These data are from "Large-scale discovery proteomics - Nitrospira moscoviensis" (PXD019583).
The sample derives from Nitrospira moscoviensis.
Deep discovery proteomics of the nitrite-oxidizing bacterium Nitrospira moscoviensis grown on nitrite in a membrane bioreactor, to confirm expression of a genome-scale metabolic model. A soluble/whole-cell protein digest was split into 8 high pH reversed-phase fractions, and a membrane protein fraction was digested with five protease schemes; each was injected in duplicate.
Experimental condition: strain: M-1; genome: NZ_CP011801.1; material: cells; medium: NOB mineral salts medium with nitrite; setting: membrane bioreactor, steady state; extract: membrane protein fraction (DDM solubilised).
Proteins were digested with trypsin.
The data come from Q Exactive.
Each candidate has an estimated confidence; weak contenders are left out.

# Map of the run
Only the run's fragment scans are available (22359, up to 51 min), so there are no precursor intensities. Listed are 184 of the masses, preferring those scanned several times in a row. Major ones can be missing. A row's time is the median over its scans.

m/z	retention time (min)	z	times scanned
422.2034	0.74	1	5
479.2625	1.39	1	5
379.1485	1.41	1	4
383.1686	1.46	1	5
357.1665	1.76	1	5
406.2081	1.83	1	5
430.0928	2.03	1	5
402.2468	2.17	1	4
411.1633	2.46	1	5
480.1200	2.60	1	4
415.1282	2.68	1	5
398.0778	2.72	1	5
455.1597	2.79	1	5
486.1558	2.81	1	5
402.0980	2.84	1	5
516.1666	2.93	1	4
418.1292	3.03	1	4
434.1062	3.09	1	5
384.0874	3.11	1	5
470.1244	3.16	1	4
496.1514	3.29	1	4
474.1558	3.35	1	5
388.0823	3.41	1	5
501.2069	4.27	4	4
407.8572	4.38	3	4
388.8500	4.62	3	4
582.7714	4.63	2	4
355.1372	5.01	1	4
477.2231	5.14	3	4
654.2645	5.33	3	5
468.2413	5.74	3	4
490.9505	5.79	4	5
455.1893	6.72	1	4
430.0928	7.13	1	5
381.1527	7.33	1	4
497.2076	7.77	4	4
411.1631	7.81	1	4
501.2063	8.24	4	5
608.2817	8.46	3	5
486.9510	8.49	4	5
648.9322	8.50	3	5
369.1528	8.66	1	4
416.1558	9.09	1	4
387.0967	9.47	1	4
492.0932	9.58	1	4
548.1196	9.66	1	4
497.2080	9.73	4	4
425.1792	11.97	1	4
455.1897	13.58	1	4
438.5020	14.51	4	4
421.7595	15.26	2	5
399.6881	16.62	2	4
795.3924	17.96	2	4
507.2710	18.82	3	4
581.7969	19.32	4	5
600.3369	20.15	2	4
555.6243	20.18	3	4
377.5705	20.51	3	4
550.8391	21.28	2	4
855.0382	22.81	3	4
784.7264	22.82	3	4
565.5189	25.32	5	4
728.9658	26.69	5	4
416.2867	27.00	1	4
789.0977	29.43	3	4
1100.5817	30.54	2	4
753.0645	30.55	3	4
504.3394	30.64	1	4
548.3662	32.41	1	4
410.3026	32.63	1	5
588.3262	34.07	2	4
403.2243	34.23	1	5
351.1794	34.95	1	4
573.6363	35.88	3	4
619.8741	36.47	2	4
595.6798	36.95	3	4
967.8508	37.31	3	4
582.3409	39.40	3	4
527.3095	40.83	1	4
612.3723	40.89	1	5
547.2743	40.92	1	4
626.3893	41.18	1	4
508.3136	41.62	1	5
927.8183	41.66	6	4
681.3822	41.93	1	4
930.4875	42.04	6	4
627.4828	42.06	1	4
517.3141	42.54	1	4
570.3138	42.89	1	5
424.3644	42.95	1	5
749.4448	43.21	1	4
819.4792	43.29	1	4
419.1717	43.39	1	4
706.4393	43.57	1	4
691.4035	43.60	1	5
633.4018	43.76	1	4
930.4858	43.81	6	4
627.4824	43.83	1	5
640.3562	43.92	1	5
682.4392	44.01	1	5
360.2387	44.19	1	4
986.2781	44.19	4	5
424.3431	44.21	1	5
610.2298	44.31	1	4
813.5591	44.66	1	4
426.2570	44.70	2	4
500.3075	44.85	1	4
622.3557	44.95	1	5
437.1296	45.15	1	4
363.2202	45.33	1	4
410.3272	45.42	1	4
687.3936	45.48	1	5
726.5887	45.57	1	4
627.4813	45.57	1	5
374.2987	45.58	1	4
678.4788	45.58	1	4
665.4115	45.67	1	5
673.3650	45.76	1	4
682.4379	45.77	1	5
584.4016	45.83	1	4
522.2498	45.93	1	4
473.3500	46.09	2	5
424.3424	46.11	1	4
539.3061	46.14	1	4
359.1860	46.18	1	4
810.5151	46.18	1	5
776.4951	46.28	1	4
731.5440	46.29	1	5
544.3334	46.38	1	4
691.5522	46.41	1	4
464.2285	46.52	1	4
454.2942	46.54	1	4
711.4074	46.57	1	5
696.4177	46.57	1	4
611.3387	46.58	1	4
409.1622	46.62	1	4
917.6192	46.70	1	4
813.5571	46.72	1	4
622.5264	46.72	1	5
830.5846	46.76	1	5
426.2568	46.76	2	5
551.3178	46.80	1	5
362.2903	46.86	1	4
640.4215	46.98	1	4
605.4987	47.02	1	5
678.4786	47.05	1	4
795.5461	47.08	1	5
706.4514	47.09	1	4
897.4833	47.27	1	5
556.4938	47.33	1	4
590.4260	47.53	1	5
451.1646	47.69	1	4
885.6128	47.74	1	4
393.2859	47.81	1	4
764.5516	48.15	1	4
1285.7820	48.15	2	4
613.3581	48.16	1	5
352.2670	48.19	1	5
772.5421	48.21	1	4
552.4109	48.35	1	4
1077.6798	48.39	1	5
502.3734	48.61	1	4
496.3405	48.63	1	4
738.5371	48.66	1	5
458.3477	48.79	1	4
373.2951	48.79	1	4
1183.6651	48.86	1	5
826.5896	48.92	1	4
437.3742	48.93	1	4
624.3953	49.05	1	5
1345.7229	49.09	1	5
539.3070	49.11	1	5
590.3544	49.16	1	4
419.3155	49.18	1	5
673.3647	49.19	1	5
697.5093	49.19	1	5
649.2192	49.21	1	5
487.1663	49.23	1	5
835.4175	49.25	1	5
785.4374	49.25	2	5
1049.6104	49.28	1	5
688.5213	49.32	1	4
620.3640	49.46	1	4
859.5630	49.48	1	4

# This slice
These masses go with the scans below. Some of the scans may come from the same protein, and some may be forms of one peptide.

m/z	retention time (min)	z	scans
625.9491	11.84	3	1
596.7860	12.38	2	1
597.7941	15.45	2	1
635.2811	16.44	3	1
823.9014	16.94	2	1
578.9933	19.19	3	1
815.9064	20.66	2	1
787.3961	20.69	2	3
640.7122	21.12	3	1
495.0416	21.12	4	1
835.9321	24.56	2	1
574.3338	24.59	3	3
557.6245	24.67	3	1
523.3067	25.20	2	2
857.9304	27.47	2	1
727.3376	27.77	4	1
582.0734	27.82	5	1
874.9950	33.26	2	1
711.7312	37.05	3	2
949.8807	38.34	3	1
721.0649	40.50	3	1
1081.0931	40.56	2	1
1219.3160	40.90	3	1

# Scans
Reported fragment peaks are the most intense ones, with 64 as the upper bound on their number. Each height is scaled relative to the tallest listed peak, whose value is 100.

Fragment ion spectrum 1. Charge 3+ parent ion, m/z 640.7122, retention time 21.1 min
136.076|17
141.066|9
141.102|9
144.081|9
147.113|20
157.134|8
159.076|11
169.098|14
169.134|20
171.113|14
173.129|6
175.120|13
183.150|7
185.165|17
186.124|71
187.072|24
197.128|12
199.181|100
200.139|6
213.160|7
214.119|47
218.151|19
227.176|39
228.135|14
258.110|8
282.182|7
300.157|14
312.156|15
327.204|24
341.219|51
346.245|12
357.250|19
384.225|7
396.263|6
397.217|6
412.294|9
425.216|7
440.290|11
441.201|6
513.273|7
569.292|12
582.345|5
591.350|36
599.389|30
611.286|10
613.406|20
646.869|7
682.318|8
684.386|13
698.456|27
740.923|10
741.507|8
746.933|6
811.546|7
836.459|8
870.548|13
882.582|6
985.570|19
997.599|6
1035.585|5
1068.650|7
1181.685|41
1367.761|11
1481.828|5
Ranking:
1. LINVLGEPVDEKGPIKAK (secure, 99%)
Protein: ATP synthase subunit beta (atpD, A0A0K2G7Z8)
Assignments: 199.181 (a2), 186.124 (int. KG), 341.219 (b3), 214.119 (int. NV), 1181.685 (y11), 227.176 (b2), 591.350 (y11++), 187.072 (int. GE), 327.204 (int. INV), 169.134 (int. PV-CO), 147.113 (y1), 613.406 (y6), 218.151 (y2), 985.570 (y9), 185.165 (int. VL-CO), 312.156 (int. PVD), 171.113 (int. LG), 228.135 (int. IN), 300.157 (int. LGE), 684.386 (y13++), 870.548 (y8), 569.292 (int. PVDEK), 197.128 (int. PV), 346.245 (y3), 159.076 (int. GE-CO), 1367.761 (y13), 440.290 (b4), 740.923 (y14++), 412.294 (a4), 741.507 (y7), 646.869 (y12-H2O++), 384.225 (int. NVLG), 213.160 (int. VL), 396.263 (int. KGPI), 441.201 (int. EPVD), 200.139 (y2-H2O), 582.345 (y11-H2O++)

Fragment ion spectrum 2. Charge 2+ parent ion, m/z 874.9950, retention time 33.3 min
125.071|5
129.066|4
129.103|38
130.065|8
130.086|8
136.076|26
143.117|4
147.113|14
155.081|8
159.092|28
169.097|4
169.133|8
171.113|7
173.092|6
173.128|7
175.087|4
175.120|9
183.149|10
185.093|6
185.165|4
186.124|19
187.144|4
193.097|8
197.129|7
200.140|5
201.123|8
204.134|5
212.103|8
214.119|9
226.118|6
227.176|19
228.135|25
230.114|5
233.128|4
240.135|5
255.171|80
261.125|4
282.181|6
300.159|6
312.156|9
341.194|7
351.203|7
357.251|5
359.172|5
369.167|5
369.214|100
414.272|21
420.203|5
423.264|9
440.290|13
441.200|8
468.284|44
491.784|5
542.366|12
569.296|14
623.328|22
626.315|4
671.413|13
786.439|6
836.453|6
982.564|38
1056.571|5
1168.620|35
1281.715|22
Ranking:
1. [+27.9949]-LINVLGEPVDEKGPIK (probable, 85%)
Protein: ATP synthase subunit beta (atpD, A0A0K2G7Z8)
Assignments: 369.214 (b3), 255.171 (b2), 468.284 (b4), 129.103 (y1-H2O), 982.564 (y9), 1168.620 (y11), 228.135 (int. IN), 1281.715 (y12), 414.272 (y4), 186.124 (int. KG), 227.176 (a2), 147.113 (y1), 569.296 (int. PVDEK), 671.413 (y6), 440.290 (a4), 542.366 (y5), 214.119 (int. NV), 312.156 (int. PVD), 155.081 (int. GP), 169.133 (int. PV-CO), 130.086 (y1-NH3), 441.200 (int. EPVD), 351.203 (b3-H2O), 171.113 (int. LG), 197.129 (int. PV), 786.439 (y7), 300.159 (int. LGE), 357.251 (y3), 200.140 (int. IN-CO), 491.784 (y9++), 626.315 (int. PVDEKG), 143.117 (int. LG-CO)

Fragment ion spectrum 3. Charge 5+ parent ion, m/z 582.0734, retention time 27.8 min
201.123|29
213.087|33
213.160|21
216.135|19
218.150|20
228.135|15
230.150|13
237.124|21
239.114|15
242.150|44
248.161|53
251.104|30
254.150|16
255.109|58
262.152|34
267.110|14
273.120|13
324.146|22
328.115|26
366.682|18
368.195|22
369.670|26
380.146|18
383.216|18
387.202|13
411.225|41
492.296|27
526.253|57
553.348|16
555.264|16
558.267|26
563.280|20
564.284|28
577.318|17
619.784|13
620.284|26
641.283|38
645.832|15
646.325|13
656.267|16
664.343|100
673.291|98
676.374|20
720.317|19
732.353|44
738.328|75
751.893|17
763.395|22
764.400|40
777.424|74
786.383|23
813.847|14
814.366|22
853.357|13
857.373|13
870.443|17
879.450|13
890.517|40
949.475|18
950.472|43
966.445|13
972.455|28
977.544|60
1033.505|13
Ranking:
1. TREGNDLWHEMQESKVIDPDDYTK (secure, 99%)
Protein: ATP synthase subunit beta (atpD, A0A0K2G7Z8)
Assignments: 673.291 (b6), 738.328 (y6), 526.253 (y4), 248.161 (y2), 411.225 (y3), 641.283 (y5), 972.455 (b8), 369.670 (y6++), 328.115 (int. DPD), 558.267 (b5), 786.383 (b7), 720.317 (y6-H2O), 380.146 (int. DYT), 555.264 (b9++), 656.267 (b6-NH3), 813.847 (b13++), 387.202 (b3), 853.357 (y7), 230.150 (y2-H2O), 857.373 (b14++), 619.784 (b10++), 966.445 (y8)

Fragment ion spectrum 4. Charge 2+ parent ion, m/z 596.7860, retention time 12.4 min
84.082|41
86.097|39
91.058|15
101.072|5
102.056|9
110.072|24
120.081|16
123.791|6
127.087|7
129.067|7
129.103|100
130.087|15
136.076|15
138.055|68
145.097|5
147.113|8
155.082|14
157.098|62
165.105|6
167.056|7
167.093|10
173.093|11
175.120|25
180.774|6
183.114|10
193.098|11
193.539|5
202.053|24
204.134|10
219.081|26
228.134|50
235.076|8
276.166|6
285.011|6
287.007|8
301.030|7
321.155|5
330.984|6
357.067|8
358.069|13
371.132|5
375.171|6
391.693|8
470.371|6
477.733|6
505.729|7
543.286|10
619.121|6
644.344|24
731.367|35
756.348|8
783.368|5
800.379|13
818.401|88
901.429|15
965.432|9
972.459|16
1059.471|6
Ranking:
1. GVAM[+15.9949]SSTD[-18.0106]GLTR (probable, 85%)
Protein: ATP synthase subunit beta (atpD, A0A0K2G7Z8)
Assignments: 129.103 (a2), 818.401 (y8), 157.098 (b2), 228.134 (b3), 86.097 (imm(L/I)), 731.367 (y7), 219.081 (int. AM[+15.9949]), 175.120 (y1), 644.344 (y6), 800.379 (y8-H2O), 543.286 (y5), 965.432 (y9), 235.076 (int. M[+15.9949]S), 276.166 (y2), 375.171 (b4)

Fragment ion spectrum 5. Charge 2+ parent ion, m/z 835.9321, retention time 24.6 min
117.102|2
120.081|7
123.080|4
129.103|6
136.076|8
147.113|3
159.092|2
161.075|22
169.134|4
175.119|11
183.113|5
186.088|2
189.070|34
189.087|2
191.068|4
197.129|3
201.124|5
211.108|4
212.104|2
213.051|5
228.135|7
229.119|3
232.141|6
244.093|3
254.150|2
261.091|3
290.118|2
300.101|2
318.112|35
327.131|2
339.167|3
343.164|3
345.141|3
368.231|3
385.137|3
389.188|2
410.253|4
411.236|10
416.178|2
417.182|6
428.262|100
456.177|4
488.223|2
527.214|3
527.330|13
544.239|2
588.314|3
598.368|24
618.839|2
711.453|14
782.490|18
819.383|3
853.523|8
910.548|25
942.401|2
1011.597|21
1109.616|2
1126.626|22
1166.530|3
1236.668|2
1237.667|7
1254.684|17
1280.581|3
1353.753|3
Ranking:
1. GMEVQDTGAAIAVPVGR (secure, 99%)
Protein: ATP synthase subunit beta (atpD, A0A0K2G7Z8)
Assignments: 428.262 (y4), 318.112 (b3), 189.070 (b2), 910.548 (y10), 598.368 (y6), 161.075 (a2), 1126.626 (y12), 1011.597 (y11), 782.490 (y8), 1254.684 (y13), 711.453 (y7), 527.330 (y5), 175.119 (y1), 411.236 (y4-NH3), 853.523 (y9), 228.135 (int. VQ), 232.141 (y2), 417.182 (b4), 201.124 (int. EV-CO), 211.108 (int. EV-H2O), 169.134 (int. VP-CO), 410.253 (y4-H2O), 197.129 (int. VP), 345.141 (int. QDT), 229.119 (int. EV), 1353.753 (y14), 343.164 (int. VQD), 244.093 (int. QD), 261.091 (int. ME), 290.118 (a3), 389.188 (a4), 327.131 (int. QDT-H2O), 618.839 (y13-H2O++), 254.150 (int. PVG), 300.101 (b3-H2O), 1236.668 (y13-H2O), 942.401 (b10-H2O)

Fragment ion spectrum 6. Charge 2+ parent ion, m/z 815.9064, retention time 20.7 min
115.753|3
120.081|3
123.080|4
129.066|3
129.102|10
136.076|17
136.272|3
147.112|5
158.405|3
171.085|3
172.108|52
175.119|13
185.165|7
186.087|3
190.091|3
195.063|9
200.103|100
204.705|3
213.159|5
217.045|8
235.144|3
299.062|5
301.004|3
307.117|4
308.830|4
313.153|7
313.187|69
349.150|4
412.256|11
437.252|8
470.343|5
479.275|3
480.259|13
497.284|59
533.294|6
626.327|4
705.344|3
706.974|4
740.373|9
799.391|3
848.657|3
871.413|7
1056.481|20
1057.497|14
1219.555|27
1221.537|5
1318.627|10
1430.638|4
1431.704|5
Ranking:
1. [+57.0215]-AALVYGQMNEPPGAR (probable, 90%)
Protein: ATP synthase subunit beta (atpD, A0A0K2G7Z8)
Assignments: 200.103 (b2), 313.187 (b3), 497.284 (y5), 172.108 (a2), 1219.555 (y11), 136.076 (imm(Y)), 175.119 (y1), 480.259 (y5-NH3), 412.256 (b4), 1318.627 (y12), 740.373 (y7), 871.413 (y8), 185.165 (int. LV-CO), 213.159 (int. LV), 1431.704 (y13), 626.327 (y6), 349.150 (int. YGQ), 186.087 (int. GQ), 129.066 (b1)

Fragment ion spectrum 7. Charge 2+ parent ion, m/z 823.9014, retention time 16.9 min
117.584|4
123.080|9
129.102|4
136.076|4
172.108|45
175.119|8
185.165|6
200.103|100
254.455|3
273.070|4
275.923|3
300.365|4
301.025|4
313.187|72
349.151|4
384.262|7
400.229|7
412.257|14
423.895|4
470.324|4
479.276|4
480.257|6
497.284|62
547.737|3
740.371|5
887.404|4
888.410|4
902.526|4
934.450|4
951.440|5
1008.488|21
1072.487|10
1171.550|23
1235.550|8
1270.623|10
Relative to scan 6, the neutral mass is about 15.99 Da heavier. Recurring here: scan 6's b2, b3, b4, y1, y5 and y7. Shifted by that mass: scan 6's y8 to 887.404, y11 to 1235.550.
Ranking:
1. [+57.0215]-AALVYGQM[+15.9949]NEPPGAR (favoured, 75%)
Protein: ATP synthase subunit beta (atpD, A0A0K2G7Z8), if the peptide is right
Assignments: 200.103 (b2), 313.187 (b3), 497.284 (y5), 172.108 (a2), 1171.550 (y11-CH4SO), 1008.488 (y10-CH4SO), 412.257 (b4), 1072.487 (y10), 1270.623 (y12-CH4SO), 1235.550 (y11), 175.119 (y1), 400.229 (y4), 384.262 (a4), 480.257 (y5-NH3), 740.371 (y7), 136.076 (imm(Y)), 888.410 (y8 isotope), 887.404 (y8), 349.151 (int. YGQ)

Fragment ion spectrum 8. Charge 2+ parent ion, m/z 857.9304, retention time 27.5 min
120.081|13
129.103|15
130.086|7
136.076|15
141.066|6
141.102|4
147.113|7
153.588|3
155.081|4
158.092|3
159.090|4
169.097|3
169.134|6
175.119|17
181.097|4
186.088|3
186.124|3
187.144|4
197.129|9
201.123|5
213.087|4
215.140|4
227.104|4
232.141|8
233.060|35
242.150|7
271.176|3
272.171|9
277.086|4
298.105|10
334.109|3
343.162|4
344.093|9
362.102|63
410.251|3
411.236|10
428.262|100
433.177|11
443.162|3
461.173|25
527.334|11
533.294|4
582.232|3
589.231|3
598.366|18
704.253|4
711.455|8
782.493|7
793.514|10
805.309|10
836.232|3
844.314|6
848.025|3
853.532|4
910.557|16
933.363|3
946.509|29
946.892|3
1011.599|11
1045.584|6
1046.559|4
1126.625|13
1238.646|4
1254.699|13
Relative to scan 5, this peptide measures about 44.00 Da heavier. The peaks in common include that scan's y6, y7, y8, y9, y10, y11, y12 and y13. Shifted by that mass: that scan's b2 to 233.060, b3 to 362.102, b4 to 461.173.
Ranking:
1. [+27.9949]-GM[+15.9949]EVQDTGAAIAVPVGR (probable, 90%)
Protein: ATP synthase subunit beta (atpD, A0A0K2G7Z8)
Assignments: 428.262 (y4), 362.102 (b3), 233.060 (b2), 461.173 (b4), 598.366 (y6), 175.119 (y1), 910.557 (y10), 1126.625 (y12), 1254.699 (y13), 433.177 (a4), 527.334 (y5), 1011.599 (y11), 411.236 (y4-NH3), 805.309 (b7), 298.105 (b3-CH4SO), 344.093 (b3-H2O), 197.129 (int. VP), 711.455 (y7), 232.141 (y2), 782.493 (y8), 169.134 (int. VP-CO), 844.314 (b8-H2O), 277.086 (int. M[+15.9949]E), 704.253 (b6), 853.532 (y9), 343.162 (int. VQD), 334.109 (a3), 443.162 (b4-H2O), 158.092 (y1-NH3), 933.363 (b9), 589.231 (b5), 410.251 (y4-H2O)

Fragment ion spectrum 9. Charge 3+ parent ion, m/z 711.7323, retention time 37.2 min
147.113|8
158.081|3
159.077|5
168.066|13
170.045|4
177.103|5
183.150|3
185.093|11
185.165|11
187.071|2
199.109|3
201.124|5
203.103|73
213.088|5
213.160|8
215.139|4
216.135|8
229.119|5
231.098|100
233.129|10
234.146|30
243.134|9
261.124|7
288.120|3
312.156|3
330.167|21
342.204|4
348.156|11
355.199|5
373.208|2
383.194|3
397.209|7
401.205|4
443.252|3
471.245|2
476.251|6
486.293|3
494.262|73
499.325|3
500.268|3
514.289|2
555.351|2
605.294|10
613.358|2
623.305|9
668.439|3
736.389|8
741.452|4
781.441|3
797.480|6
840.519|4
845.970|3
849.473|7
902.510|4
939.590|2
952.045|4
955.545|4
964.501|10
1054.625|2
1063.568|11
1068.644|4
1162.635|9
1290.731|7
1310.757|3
Ranking:
1. TEVLETGIKVVDLLEPYSK (secure, 99%)
Protein: ATP synthase subunit beta (atpD, A0A0K2G7Z8)
Assignments: 231.098 (b2), 203.103 (a2), 494.262 (y4), 234.146 (y2), 330.167 (b3), 185.165 (int. VL-CO), 348.156 (int. PYS), 1063.568 (y9), 605.294 (y5-H2O), 964.501 (y8), 233.129 (int. PY-CO), 1162.635 (y10), 623.305 (y5), 243.134 (int. LE), 736.389 (y6), 213.160 (int. VL), 147.113 (y1), 216.135 (y2-H2O), 397.209 (y3), 849.473 (y7), 1290.731 (y11), 261.124 (int. PY), 476.251 (y4-H2O), 201.124 (int. EV-CO), 159.077 (int. TG), 213.088 (b2-H2O), 229.119 (int. EV), 952.045 (y17++), 342.204 (int. EVL), 401.205 (int. LETG), 902.510 (y16++), 215.139 (int. LE-CO), 845.970 (y15++), 312.156 (y5++), 288.120 (int. ETG), 781.441 (y14++), 199.109 (y3++), 443.252 (b4), 471.245 (int. EVLE)

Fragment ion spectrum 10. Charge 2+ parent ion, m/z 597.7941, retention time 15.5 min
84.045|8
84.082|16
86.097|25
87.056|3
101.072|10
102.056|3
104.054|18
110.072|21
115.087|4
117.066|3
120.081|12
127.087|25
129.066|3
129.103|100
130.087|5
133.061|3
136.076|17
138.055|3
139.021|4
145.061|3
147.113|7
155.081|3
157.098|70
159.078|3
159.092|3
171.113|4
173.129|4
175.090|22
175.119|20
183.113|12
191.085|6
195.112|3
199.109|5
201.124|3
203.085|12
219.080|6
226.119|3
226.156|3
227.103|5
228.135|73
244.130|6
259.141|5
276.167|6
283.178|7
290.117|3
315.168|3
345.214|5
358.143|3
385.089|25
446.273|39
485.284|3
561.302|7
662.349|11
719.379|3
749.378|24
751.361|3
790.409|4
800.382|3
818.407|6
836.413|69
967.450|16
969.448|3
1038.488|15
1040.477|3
Compared with scan 4, the neutral mass is about 2.02 Da heavier. The peaks in common include scan 4's b2, b3, y1 and y2. Shifted by that mass: that scan's y9 to 967.450.
Ranking:
1. GVAMSSTDGLTR (secure, 99%)
Protein: ATP synthase subunit beta (atpD, A0A0K2G7Z8)
Assignments: 129.103 (a2), 228.135 (b3), 157.098 (b2), 836.413 (y8), 446.273 (y4), 86.097 (imm(L/I)), 749.378 (y7), 175.090 (int. AM-CO), 175.119 (y1), 104.054 (imm(M)), 967.450 (y9), 1038.488 (y10), 203.085 (int. AM), 662.349 (y6), 561.302 (y5), 818.407 (y8-H2O), 219.080 (int. MS), 276.167 (y2), 191.085 (int. MS-CO), 259.141 (y2-NH3), 171.113 (int. VA), 290.117 (int. AMS)

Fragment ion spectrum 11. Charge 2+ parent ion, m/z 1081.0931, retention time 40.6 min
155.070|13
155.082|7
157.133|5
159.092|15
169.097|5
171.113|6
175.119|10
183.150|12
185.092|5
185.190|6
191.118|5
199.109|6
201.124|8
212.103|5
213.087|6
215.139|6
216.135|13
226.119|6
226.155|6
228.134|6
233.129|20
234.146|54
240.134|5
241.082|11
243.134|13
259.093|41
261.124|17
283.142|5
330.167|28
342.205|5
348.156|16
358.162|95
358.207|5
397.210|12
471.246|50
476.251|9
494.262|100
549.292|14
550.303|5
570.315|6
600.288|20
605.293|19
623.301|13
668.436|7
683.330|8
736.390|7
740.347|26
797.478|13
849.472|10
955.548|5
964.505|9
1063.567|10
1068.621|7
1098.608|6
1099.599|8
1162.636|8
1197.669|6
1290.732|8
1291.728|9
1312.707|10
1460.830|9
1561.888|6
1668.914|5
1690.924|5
Against scan 9, the neutral mass is about 28.00 Da heavier. Recurring here: scan 9's y4, y5, y6, y7, y8, y9, y10 and y11. Shifted by that mass: scan 9's b2 to 259.093, b3 to 358.162, b4 to 471.246.
Ranking:
1. [+27.9949]-TEVLETGIKVVDLLEPYSK (probable, 90%)
Protein: ATP synthase subunit beta (atpD, A0A0K2G7Z8)
Assignments: 494.262 (y4), 358.162 (b3), 234.146 (y2), 471.246 (b4), 259.093 (b2), 330.167 (a3), 740.347 (b7-H2O), 600.288 (b5), 233.129 (int. PY-CO), 605.293 (y5-H2O), 261.124 (int. PY), 348.156 (int. PYS), 243.134 (int. LE), 216.135 (y2-H2O), 623.301 (y5), 397.210 (y3), 241.082 (b2-H2O), 1312.707 (b12), 1063.567 (y9), 849.472 (y7), 1291.728 (y11 isotope), 476.251 (y4-H2O), 964.505 (y8), 1460.830 (y13), 683.330 (b6-H2O), 1290.732 (y11), 1162.636 (y10), 736.390 (y6), 1561.888 (y14), 1098.608 (b10), 1197.669 (b11), 171.113 (int. GI), 215.139 (int. LE-CO), 342.205 (int. EVL), 1690.924 (y15)

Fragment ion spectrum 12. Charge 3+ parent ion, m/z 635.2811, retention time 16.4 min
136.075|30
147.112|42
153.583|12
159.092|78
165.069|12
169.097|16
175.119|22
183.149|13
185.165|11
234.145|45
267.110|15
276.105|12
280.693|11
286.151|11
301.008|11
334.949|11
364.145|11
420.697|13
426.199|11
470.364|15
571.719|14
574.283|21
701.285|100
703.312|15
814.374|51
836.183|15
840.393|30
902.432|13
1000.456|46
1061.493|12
Ranking:
1. [+27.9949]-TREGNDLWHEM[+15.9949]QESK (uncertain, 40%)
Protein: ATP synthase subunit beta (atpD, A0A0K2G7Z8), if the peptide is right
Assignments: 701.285 (b6), 159.092 (imm(W)), 814.374 (b7), 1000.456 (b8), 234.145 (y2), 147.112 (y1), 574.283 (y5-CH4SO), 267.110 (int. HE), 286.151 (b2)

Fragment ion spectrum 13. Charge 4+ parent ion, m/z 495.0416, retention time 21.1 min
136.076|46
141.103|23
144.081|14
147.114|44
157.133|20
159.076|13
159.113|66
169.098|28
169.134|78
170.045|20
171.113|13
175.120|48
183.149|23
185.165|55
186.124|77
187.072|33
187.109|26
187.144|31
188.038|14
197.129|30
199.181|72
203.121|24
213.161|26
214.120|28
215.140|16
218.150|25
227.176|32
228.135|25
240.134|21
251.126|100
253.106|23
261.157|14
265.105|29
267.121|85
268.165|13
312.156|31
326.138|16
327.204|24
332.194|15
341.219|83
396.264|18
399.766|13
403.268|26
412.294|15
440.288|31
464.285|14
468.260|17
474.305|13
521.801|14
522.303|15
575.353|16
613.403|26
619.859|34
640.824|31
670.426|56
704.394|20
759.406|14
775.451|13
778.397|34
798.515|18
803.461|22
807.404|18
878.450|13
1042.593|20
Compared with scan 1, the neutral mass is about 57.02 Da heavier. Shared peaks include scan 1's b2, b3, b4, y1 and y2. Moved by the same mass, divided by the ion's charge: that scan's y3 to 403.268, y6 to 670.426, y7 to 798.515, y9 to 1042.593, y11++ to 619.859.
Ranking:
1. LINVLGEPVDEKGPIK[+57.0215]AK (probable, 85%)
Protein: ATP synthase subunit beta (atpD, A0A0K2G7Z8)
Assignments: 341.219 (b3), 199.181 (a2), 670.426 (y6), 147.114 (y1), 619.859 (y11++), 227.176 (b2), 440.288 (b4), 312.156 (int. PVD), 403.268 (y3), 613.403 (y5), 218.150 (y2), 327.204 (y6-NH3++), 1042.593 (y9), 396.264 (int. PIK[+57.0215]), 798.515 (y7), 412.294 (a4), 522.303 (y9++ isotope), 464.285 (y8++), 521.801 (y9++), 399.766 (y7++), 268.165 (int. GPI)

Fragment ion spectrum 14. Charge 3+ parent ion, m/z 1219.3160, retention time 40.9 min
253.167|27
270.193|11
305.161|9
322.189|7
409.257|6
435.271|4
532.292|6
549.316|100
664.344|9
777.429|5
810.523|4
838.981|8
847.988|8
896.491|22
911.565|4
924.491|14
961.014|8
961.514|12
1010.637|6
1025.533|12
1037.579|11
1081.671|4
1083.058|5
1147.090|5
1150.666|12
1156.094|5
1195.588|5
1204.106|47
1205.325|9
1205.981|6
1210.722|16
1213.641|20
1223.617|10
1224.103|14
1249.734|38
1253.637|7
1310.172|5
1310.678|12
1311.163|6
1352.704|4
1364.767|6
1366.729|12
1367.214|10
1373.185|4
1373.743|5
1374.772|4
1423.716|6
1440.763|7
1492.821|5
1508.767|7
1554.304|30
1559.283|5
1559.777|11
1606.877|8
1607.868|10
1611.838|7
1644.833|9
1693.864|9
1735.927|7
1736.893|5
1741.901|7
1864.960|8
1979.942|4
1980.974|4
Ranking:
1. LRVGLTGLTVAEYFRDEENQDVLLFIDNIFR (secure, 99%)
Protein: ATP synthase subunit beta (atpD, A0A0K2G7Z8)
Assignments: 549.316 (y4), 1204.106 (b21++), 1249.734 (y10), 1554.304 (b27++), 253.167 (b2-NH3), 896.491 (b16++), 1213.641 (prec-NH3+++), 1210.722 (b12), 924.491 (y7), 1150.666 (y9), 1366.729 (b24++), 1025.533 (b18++), 961.514 (b17++ isotope), 1310.678 (b23++ isotope), 1037.579 (y8), 1559.777 (y26++ isotope), 270.193 (b2), 1223.617 (y19++), 1607.868 (y13 isotope), 1693.864 (y29++), 664.344 (y5), 305.161 (y2-NH3), 1606.877 (y13), 1864.960 (y15), 961.014 (b17++), 838.981 (b15++), 1253.637 (b22++), 1735.927 (y14), 322.189 (y2), 1508.767 (y25++), 1364.767 (y11), 1010.637 (b10), 532.292 (y4-NH3), 1423.716 (y23++), 409.257 (b4-NH3), 1492.821 (y12), 1559.283 (y26++), 777.429 (y6), 1310.172 (b23++), 1195.588 (b21-NH3++), 1373.185 (y22++), 1979.942 (y16), 1081.671 (b11), 810.523 (b8), 911.565 (b9), 435.271 (y3)

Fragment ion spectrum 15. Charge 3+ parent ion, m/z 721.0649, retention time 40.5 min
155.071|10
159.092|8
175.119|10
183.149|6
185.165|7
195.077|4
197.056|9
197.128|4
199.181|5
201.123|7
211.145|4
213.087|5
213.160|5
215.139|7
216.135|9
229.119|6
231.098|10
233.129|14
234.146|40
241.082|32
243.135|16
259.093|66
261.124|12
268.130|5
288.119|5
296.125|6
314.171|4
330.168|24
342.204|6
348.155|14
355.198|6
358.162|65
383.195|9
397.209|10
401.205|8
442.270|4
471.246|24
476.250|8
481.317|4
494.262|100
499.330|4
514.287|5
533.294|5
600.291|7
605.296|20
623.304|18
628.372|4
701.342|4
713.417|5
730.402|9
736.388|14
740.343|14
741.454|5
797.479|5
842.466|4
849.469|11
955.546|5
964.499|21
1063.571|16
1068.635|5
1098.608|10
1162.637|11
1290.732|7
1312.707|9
Same neutral mass as scan 11, at another charge and at about the same time. The peaks in common include that scan's y4, y5, y6, y7, y8, y9, y10 and y11.
Ranking:
1. [+27.9949]-TEVLETGIKVVDLLEPYSK (probable, 90%)
Protein: ATP synthase subunit beta (atpD, A0A0K2G7Z8)
Assignments: 494.262 (y4), 259.093 (b2), 358.162 (b3), 234.146 (y2), 241.082 (b2-H2O), 330.168 (a3), 471.246 (b4), 964.499 (y8), 605.296 (y5-H2O), 623.304 (y5), 243.135 (int. LE), 1063.571 (y9), 740.343 (b7-H2O), 736.388 (y6), 348.155 (int. PYS), 233.129 (int. PY-CO), 261.124 (int. PY), 849.469 (y7), 1162.637 (y10), 231.098 (a2), 397.209 (y3), 1098.608 (b10), 216.135 (y2-H2O), 1312.707 (b12), 476.250 (y4-H2O), 401.205 (int. LETG), 201.123 (int. EV-CO), 185.165 (int. VL-CO), 1290.732 (y11), 215.139 (int. LE-CO), 600.291 (b5), 342.204 (int. EVL), 229.119 (int. EV), 213.160 (int. VL), 288.119 (int. ETG), 442.270 (int. KVVD), 701.342 (b6), 314.171 (int. VVD)

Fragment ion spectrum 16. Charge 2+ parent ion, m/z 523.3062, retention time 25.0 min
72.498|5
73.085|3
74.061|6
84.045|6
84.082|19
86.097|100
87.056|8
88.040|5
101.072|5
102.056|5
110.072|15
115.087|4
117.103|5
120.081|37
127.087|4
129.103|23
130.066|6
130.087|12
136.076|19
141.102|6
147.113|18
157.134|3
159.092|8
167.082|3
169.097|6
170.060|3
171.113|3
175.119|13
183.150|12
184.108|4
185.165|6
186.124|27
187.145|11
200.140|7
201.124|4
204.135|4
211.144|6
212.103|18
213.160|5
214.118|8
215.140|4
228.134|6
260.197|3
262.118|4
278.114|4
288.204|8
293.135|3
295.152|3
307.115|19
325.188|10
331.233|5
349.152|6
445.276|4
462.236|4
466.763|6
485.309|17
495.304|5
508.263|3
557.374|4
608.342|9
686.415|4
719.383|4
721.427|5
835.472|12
Ranking:
1. LPNIYNALK (secure, 99%)
Protein: ATP synthase subunit beta (atpD, A0A0K2G7Z8)
Assignments: 86.097 (imm(L/I)), 129.103 (y1-H2O), 136.076 (imm(Y)), 84.082 (imm(K-NH3)), 147.113 (y1), 130.087 (y1-NH3), 835.472 (y7), 183.150 (a2), 325.188 (b3), 608.342 (y5), 87.056 (imm(N)), 466.763 (y8++), 349.152 (int. YNA), 211.144 (b2), 721.427 (y6), 331.233 (y3), 445.276 (y4), 462.236 (int. IYNA), 260.197 (y2)

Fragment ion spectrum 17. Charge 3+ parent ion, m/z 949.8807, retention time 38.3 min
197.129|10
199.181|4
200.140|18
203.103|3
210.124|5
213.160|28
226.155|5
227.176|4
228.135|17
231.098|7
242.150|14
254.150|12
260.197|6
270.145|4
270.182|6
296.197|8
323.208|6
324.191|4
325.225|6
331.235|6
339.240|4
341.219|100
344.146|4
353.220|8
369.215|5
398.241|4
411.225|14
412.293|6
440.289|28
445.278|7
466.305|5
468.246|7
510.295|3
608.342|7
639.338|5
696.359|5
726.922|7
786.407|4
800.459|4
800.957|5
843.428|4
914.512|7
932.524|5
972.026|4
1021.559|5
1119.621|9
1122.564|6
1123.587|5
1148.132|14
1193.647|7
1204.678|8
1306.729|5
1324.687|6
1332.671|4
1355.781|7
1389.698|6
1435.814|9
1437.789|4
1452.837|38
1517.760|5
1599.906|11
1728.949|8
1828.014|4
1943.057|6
Compared with scan 16, this peptide measures about 1802.02 Da heavier. Recurring here: scan 16's y2, y3, y4 and y5.
Ranking:
1. VIQVIGPVVDVEFPPGRLPNIYNALK (secure, 99%)
Protein: ATP synthase subunit beta (atpD, A0A0K2G7Z8)
Assignments: 341.219 (b3), 1452.837 (y13), 440.289 (b4), 213.160 (b2), 200.140 (int. QV-CO), 228.135 (int. QV), 411.225 (int. PVVD), 1148.132 (y21++), 242.150 (int. IQ), 254.150 (int. GPV), 1599.906 (y14), 197.129 (int. PV), 1435.814 (y13-NH3), 1119.621 (y20++), 1728.949 (y15), 296.197 (int. PVV), 353.220 (int. GPVV), 1204.678 (y22++), 1355.781 (y12), 914.512 (y16++), 608.342 (y5), 445.278 (y4), 726.922 (y13++), 331.235 (y3), 323.208 (b3-H2O), 260.197 (y2), 412.293 (a4), 270.182 (int. VIG), 1943.057 (y17), 639.338 (int. PVVDVE), 932.524 (y8), 1021.559 (y18++), 800.957 (y14++ isotope), 344.146 (int. DVE), 972.026 (y17++), 800.459 (y14++), 324.191 (b3-NH3), 398.241 (int. QVIG), 1828.014 (y16), 510.295 (int. PVVDV)

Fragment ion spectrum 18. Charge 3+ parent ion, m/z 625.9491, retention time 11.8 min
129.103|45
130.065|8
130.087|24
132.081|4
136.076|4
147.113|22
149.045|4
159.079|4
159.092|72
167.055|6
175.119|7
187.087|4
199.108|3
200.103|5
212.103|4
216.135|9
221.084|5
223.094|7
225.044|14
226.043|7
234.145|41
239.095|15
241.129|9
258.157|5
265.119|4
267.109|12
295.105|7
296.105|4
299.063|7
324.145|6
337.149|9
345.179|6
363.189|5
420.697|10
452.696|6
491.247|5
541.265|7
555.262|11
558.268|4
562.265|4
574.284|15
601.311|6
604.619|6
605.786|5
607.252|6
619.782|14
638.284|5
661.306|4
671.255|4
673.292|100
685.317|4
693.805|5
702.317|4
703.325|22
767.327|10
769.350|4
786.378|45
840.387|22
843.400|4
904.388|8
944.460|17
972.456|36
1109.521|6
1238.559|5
Against scan 3, the neutral mass is about 1030.51 Da lighter. Recurring here: scan 3's b5, b6, b7, b8, b9++ and b10++.
Ranking:
1. TREGNDLWHEM[+15.9949]QESK (secure, 99%)
Protein: ATP synthase subunit beta (atpD, A0A0K2G7Z8)
Assignments: 673.292 (b6), 159.092 (imm(W)), 129.103 (y1-H2O), 786.378 (b7), 234.145 (y2), 972.456 (b8), 130.087 (y1-NH3), 703.325 (y6-CH4SO), 840.387 (y7-CH4SO), 147.113 (y1), 944.460 (a8), 574.284 (y5-CH4SO), 619.782 (b10++), 267.109 (int. HE), 555.262 (b9++), 767.327 (y6), 420.697 (y7-CH4SO++), 241.129 (b2-NH3), 337.149 (b6++), 216.135 (y2-H2O), 904.388 (y7), 324.145 (int. WH), 1109.521 (b9), 452.696 (y7++), 604.619 (prec-CH4SO+++), 345.179 (y3-H2O), 258.157 (b2), 363.189 (y3), 638.284 (y5), 491.247 (y4), 1238.559 (b10), 769.350 (b7-NH3), 558.268 (b5)

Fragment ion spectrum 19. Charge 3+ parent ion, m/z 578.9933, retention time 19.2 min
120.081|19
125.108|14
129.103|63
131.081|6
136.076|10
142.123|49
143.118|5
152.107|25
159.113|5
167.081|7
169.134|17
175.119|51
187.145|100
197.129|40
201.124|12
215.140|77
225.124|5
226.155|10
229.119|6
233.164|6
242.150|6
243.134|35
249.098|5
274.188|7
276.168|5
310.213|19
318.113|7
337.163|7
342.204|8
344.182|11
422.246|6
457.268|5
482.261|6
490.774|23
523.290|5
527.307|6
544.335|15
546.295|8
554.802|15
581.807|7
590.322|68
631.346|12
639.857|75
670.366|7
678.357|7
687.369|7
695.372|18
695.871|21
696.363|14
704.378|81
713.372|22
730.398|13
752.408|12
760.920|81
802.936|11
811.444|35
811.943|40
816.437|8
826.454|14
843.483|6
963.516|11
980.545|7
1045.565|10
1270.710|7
Ranking:
1. LTLEVAQHLGENRVR (secure, 99%)
Protein: ATP synthase subunit beta (atpD, A0A0K2G7Z8)
Assignments: 187.145 (a2), 760.920 (y13++), 704.378 (y12++), 215.140 (b2), 639.857 (y11++), 590.322 (y10++), 175.119 (y1), 197.129 (b2-H2O), 811.943 (y14++ isotope), 811.444 (y14++), 243.134 (int. LE), 490.774 (y8++), 713.372 (y6-NH3), 695.871 (y12-NH3++), 310.213 (b3-H2O), 695.372 (y12-H2O++), 544.335 (y4), 554.802 (y9++), 826.454 (y7-NH3), 730.398 (y6), 631.346 (y11-NH3++), 752.408 (y13-NH3++), 201.124 (int. EV-CO), 344.182 (int. TLE), 802.936 (y14-NH3++), 963.516 (y8-NH3), 1045.565 (b10-NH3), 546.295 (y9-NH3++), 342.204 (int. LEV), 581.807 (y10-NH3++), 337.163 (int. AQH), 980.545 (y8), 274.188 (y2), 482.261 (y8-NH3++), 843.483 (y7), 527.307 (y4-NH3), 229.119 (int. EV), 422.246 (y7++), 457.268 (b4), 523.290 (b10-NH3++), 225.124 (int. LE-H2O)

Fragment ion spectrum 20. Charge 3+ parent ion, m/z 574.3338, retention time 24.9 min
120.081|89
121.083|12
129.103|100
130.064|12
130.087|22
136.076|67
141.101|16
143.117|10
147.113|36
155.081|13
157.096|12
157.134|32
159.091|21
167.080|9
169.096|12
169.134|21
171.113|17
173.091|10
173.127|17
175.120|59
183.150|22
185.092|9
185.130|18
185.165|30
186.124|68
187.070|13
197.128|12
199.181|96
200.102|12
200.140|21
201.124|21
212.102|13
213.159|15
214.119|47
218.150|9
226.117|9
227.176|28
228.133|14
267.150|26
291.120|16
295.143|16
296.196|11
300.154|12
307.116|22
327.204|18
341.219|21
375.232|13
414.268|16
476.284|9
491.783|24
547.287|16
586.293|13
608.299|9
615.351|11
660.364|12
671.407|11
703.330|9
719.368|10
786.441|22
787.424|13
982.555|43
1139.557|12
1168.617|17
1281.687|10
Relative to scan 2, the neutral mass is about 28.00 Da lighter. Recurring here: scan 2's y1, y4, y6, y7, y9, y9++, y11 and y12. Shifted by that mass: that scan's b2 to 227.176, b3 to 341.219.
Ranking:
1. LINVLGEPVDEKGPIK (secure, 99%)
Protein: ATP synthase subunit beta (atpD, A0A0K2G7Z8)
Assignments: 129.103 (y1-H2O), 199.181 (a2), 982.555 (y9), 147.113 (y1), 227.176 (b2), 491.783 (y9++), 786.441 (y7), 130.087 (y1-NH3), 341.219 (b3), 327.204 (y6-H2O++), 1168.617 (y11), 414.268 (y4), 547.287 (y10-H2O++), 300.154 (int. LGE), 671.407 (y6), 1281.687 (y12)

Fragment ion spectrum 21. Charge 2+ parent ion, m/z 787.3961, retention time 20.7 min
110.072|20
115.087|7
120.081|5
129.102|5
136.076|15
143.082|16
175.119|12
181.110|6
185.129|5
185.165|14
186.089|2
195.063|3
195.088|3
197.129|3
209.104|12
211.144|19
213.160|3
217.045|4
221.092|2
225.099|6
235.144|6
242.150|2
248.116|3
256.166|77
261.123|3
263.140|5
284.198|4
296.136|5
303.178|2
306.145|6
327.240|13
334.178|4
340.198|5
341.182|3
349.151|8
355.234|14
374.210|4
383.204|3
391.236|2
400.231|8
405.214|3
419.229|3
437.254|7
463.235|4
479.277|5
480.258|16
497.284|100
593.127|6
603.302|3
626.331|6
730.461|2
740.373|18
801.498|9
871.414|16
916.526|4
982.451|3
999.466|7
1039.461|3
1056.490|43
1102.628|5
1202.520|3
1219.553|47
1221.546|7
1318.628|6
Against scan 6, this peptide measures about 57.02 Da lighter. Recurring here: that scan's y1, y5, y6, y7, y8, y11 and y12. Moved by the same mass: that scan's b2 to 143.082, b3 to 256.166, b4 to 355.234.
Ranking:
1. AALVYGQMNEPPGAR (secure, 99%)
Protein: ATP synthase subunit beta (atpD, A0A0K2G7Z8)
Assignments: 497.284 (y5), 256.166 (b3), 1219.553 (y11), 1056.490 (y10), 740.373 (y7), 480.258 (y5-NH3), 143.082 (b2), 871.414 (y8), 136.076 (imm(Y)), 355.234 (b4), 185.165 (int. LV-CO), 327.240 (a4), 175.119 (y1), 400.231 (y4), 349.151 (int. YGQ), 999.466 (y9), 115.087 (a2), 235.144 (int. VY-CO), 1318.628 (y12), 626.331 (y6), 185.129 (int. AL), 263.140 (int. VY), 284.198 (int. ALV), 1202.520 (y11-NH3), 213.160 (int. LV), 982.451 (y9-NH3), 1039.461 (y10-NH3), 383.204 (y4-NH3), 186.089 (int. GQ), 221.092 (int. YG), 303.178 (y3)

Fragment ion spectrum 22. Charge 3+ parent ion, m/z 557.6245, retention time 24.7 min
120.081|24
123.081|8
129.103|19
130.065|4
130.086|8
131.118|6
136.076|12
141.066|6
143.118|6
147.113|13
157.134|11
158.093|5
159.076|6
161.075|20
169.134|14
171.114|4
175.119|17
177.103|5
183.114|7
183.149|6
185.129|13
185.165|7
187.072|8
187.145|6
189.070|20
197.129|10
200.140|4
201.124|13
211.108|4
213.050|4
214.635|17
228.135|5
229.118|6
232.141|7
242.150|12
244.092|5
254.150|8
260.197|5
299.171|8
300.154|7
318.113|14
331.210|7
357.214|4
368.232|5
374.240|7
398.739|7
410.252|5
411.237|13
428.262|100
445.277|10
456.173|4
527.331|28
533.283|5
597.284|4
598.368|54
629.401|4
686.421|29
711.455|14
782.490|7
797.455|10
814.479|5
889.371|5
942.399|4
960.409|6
Same neutral mass as scan 5, at another charge and at about the same time. Shared peaks include scan 5's b3, y1, y2, y4, y5, y6, y7 and y8.
Ranking:
1. GMEVQDTGAAIAVPVGR (secure, 99%)
Protein: ATP synthase subunit beta (atpD, A0A0K2G7Z8)
Assignments: 428.262 (y4), 598.368 (y6), 527.331 (y5), 161.075 (a2), 189.070 (b2), 175.119 (y1), 214.635 (y4++), 711.455 (y7), 318.113 (b3), 169.134 (int. VP-CO), 411.237 (y4-NH3), 185.129 (int. AI), 201.124 (int. EV-CO), 157.134 (int. AI-CO), 197.129 (int. VP), 254.150 (int. PVG), 232.141 (y2), 331.210 (y3), 782.490 (y8), 143.118 (int. AV-CO), 229.118 (int. EV), 141.066 (int. TG-H2O), 159.076 (int. TG), 960.409 (b10), 228.135 (int. VQ), 410.252 (y4-H2O), 244.092 (int. QD), 158.093 (y1-NH3), 889.371 (b9), 200.140 (int. VQ-CO), 171.114 (int. AV), 211.108 (int. EV-H2O), 942.399 (b10-H2O)

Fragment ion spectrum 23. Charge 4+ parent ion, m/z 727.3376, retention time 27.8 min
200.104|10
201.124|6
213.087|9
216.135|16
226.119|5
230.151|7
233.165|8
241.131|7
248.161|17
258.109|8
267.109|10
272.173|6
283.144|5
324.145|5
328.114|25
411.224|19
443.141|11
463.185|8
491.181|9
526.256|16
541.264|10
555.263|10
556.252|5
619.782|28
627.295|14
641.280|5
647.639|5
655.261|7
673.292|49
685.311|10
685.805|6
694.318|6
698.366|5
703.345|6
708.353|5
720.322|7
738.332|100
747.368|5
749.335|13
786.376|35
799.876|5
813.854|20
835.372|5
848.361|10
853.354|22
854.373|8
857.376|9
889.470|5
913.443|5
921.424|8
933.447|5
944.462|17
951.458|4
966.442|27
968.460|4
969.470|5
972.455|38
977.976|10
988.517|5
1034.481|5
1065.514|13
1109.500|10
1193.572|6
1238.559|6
Same neutral mass as scan 3, at another charge and at about the same time. Recurring here: that scan's b14++, y2, y3, y4, y5, y6, y7 and y8.
Ranking:
1. TREGNDLWHEMQESKVIDPDDYTK (secure, 99%)
Protein: ATP synthase subunit beta (atpD, A0A0K2G7Z8)
Assignments: 738.332 (y6), 673.292 (b6), 972.455 (b8), 786.376 (b7), 619.782 (b10++), 966.442 (y8), 328.114 (int. DPD), 853.354 (y7), 813.854 (b13++), 411.224 (y3), 944.462 (a8), 248.161 (y2), 526.256 (y4), 216.135 (int. SK), 749.335 (b12++), 1065.514 (y9), 443.141 (int. DPDD), 555.263 (b9++), 267.109 (int. HE), 848.361 (b14-H2O++), 685.311 (b11++), 213.087 (int. DP), 857.376 (b14++), 491.181 (int. PDDY), 258.109 (int. QE), 921.424 (b15++), 720.322 (y6-H2O), 230.151 (y2-H2O), 241.131 (b2-NH3), 1238.559 (b10), 324.145 (int. WH), 641.280 (y5), 647.639 (b16+++)

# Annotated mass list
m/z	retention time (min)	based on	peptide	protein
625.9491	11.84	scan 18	TREGNDLWHEM[+15.9949]QESK	atpD
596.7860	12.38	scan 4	GVAM[+15.9949]SSTD[-18.0106]GLTR	atpD
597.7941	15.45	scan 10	GVAMSSTDGLTR	atpD
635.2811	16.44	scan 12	[+27.9949]-TREGNDLWHEM[+15.9949]QESK (only a guess)	atpD, if the peptide is right
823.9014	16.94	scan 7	[+57.0215]-AALVYGQM[+15.9949]NEPPGAR (uncertain)	atpD, if the peptide is right
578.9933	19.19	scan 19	LTLEVAQHLGENRVR	atpD
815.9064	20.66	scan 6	[+57.0215]-AALVYGQMNEPPGAR	atpD
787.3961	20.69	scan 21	AALVYGQMNEPPGAR	atpD
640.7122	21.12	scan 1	LINVLGEPVDEKGPIKAK	atpD
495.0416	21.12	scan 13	LINVLGEPVDEKGPIK[+57.0215]AK	atpD
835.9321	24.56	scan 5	GMEVQDTGAAIAVPVGR	atpD
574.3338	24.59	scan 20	LINVLGEPVDEKGPIK	atpD
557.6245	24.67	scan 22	GMEVQDTGAAIAVPVGR	atpD
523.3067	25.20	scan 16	LPNIYNALK	atpD
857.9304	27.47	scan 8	[+27.9949]-GM[+15.9949]EVQDTGAAIAVPVGR	atpD
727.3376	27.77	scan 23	TREGNDLWHEMQESKVIDPDDYTK	atpD
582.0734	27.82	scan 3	TREGNDLWHEMQESKVIDPDDYTK	atpD
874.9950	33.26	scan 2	[+27.9949]-LINVLGEPVDEKGPIK	atpD
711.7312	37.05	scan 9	TEVLETGIKVVDLLEPYSK	atpD
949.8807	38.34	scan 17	VIQVIGPVVDVEFPPGRLPNIYNALK	atpD
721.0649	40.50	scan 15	[+27.9949]-TEVLETGIKVVDLLEPYSK	atpD
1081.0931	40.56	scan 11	[+27.9949]-TEVLETGIKVVDLLEPYSK	atpD
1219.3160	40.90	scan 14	LRVGLTGLTVAEYFRDEENQDVLLFIDNIFR	atpD

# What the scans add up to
- Scans 1, 2, 3, 4, 5, 6, 8, 9, 10, 11, 13, 14, 15, 16, 17, 18, 19, 20, 21, 22 and 23: 12 peptides of ATP synthase subunit beta (atpD, A0A0K2G7Z8). These scans cover residues 6-31, 47-90, 96-113, 132-150, 192-215 and 218-263 of its 480 residues. Scans 7 and 12 may belong here too.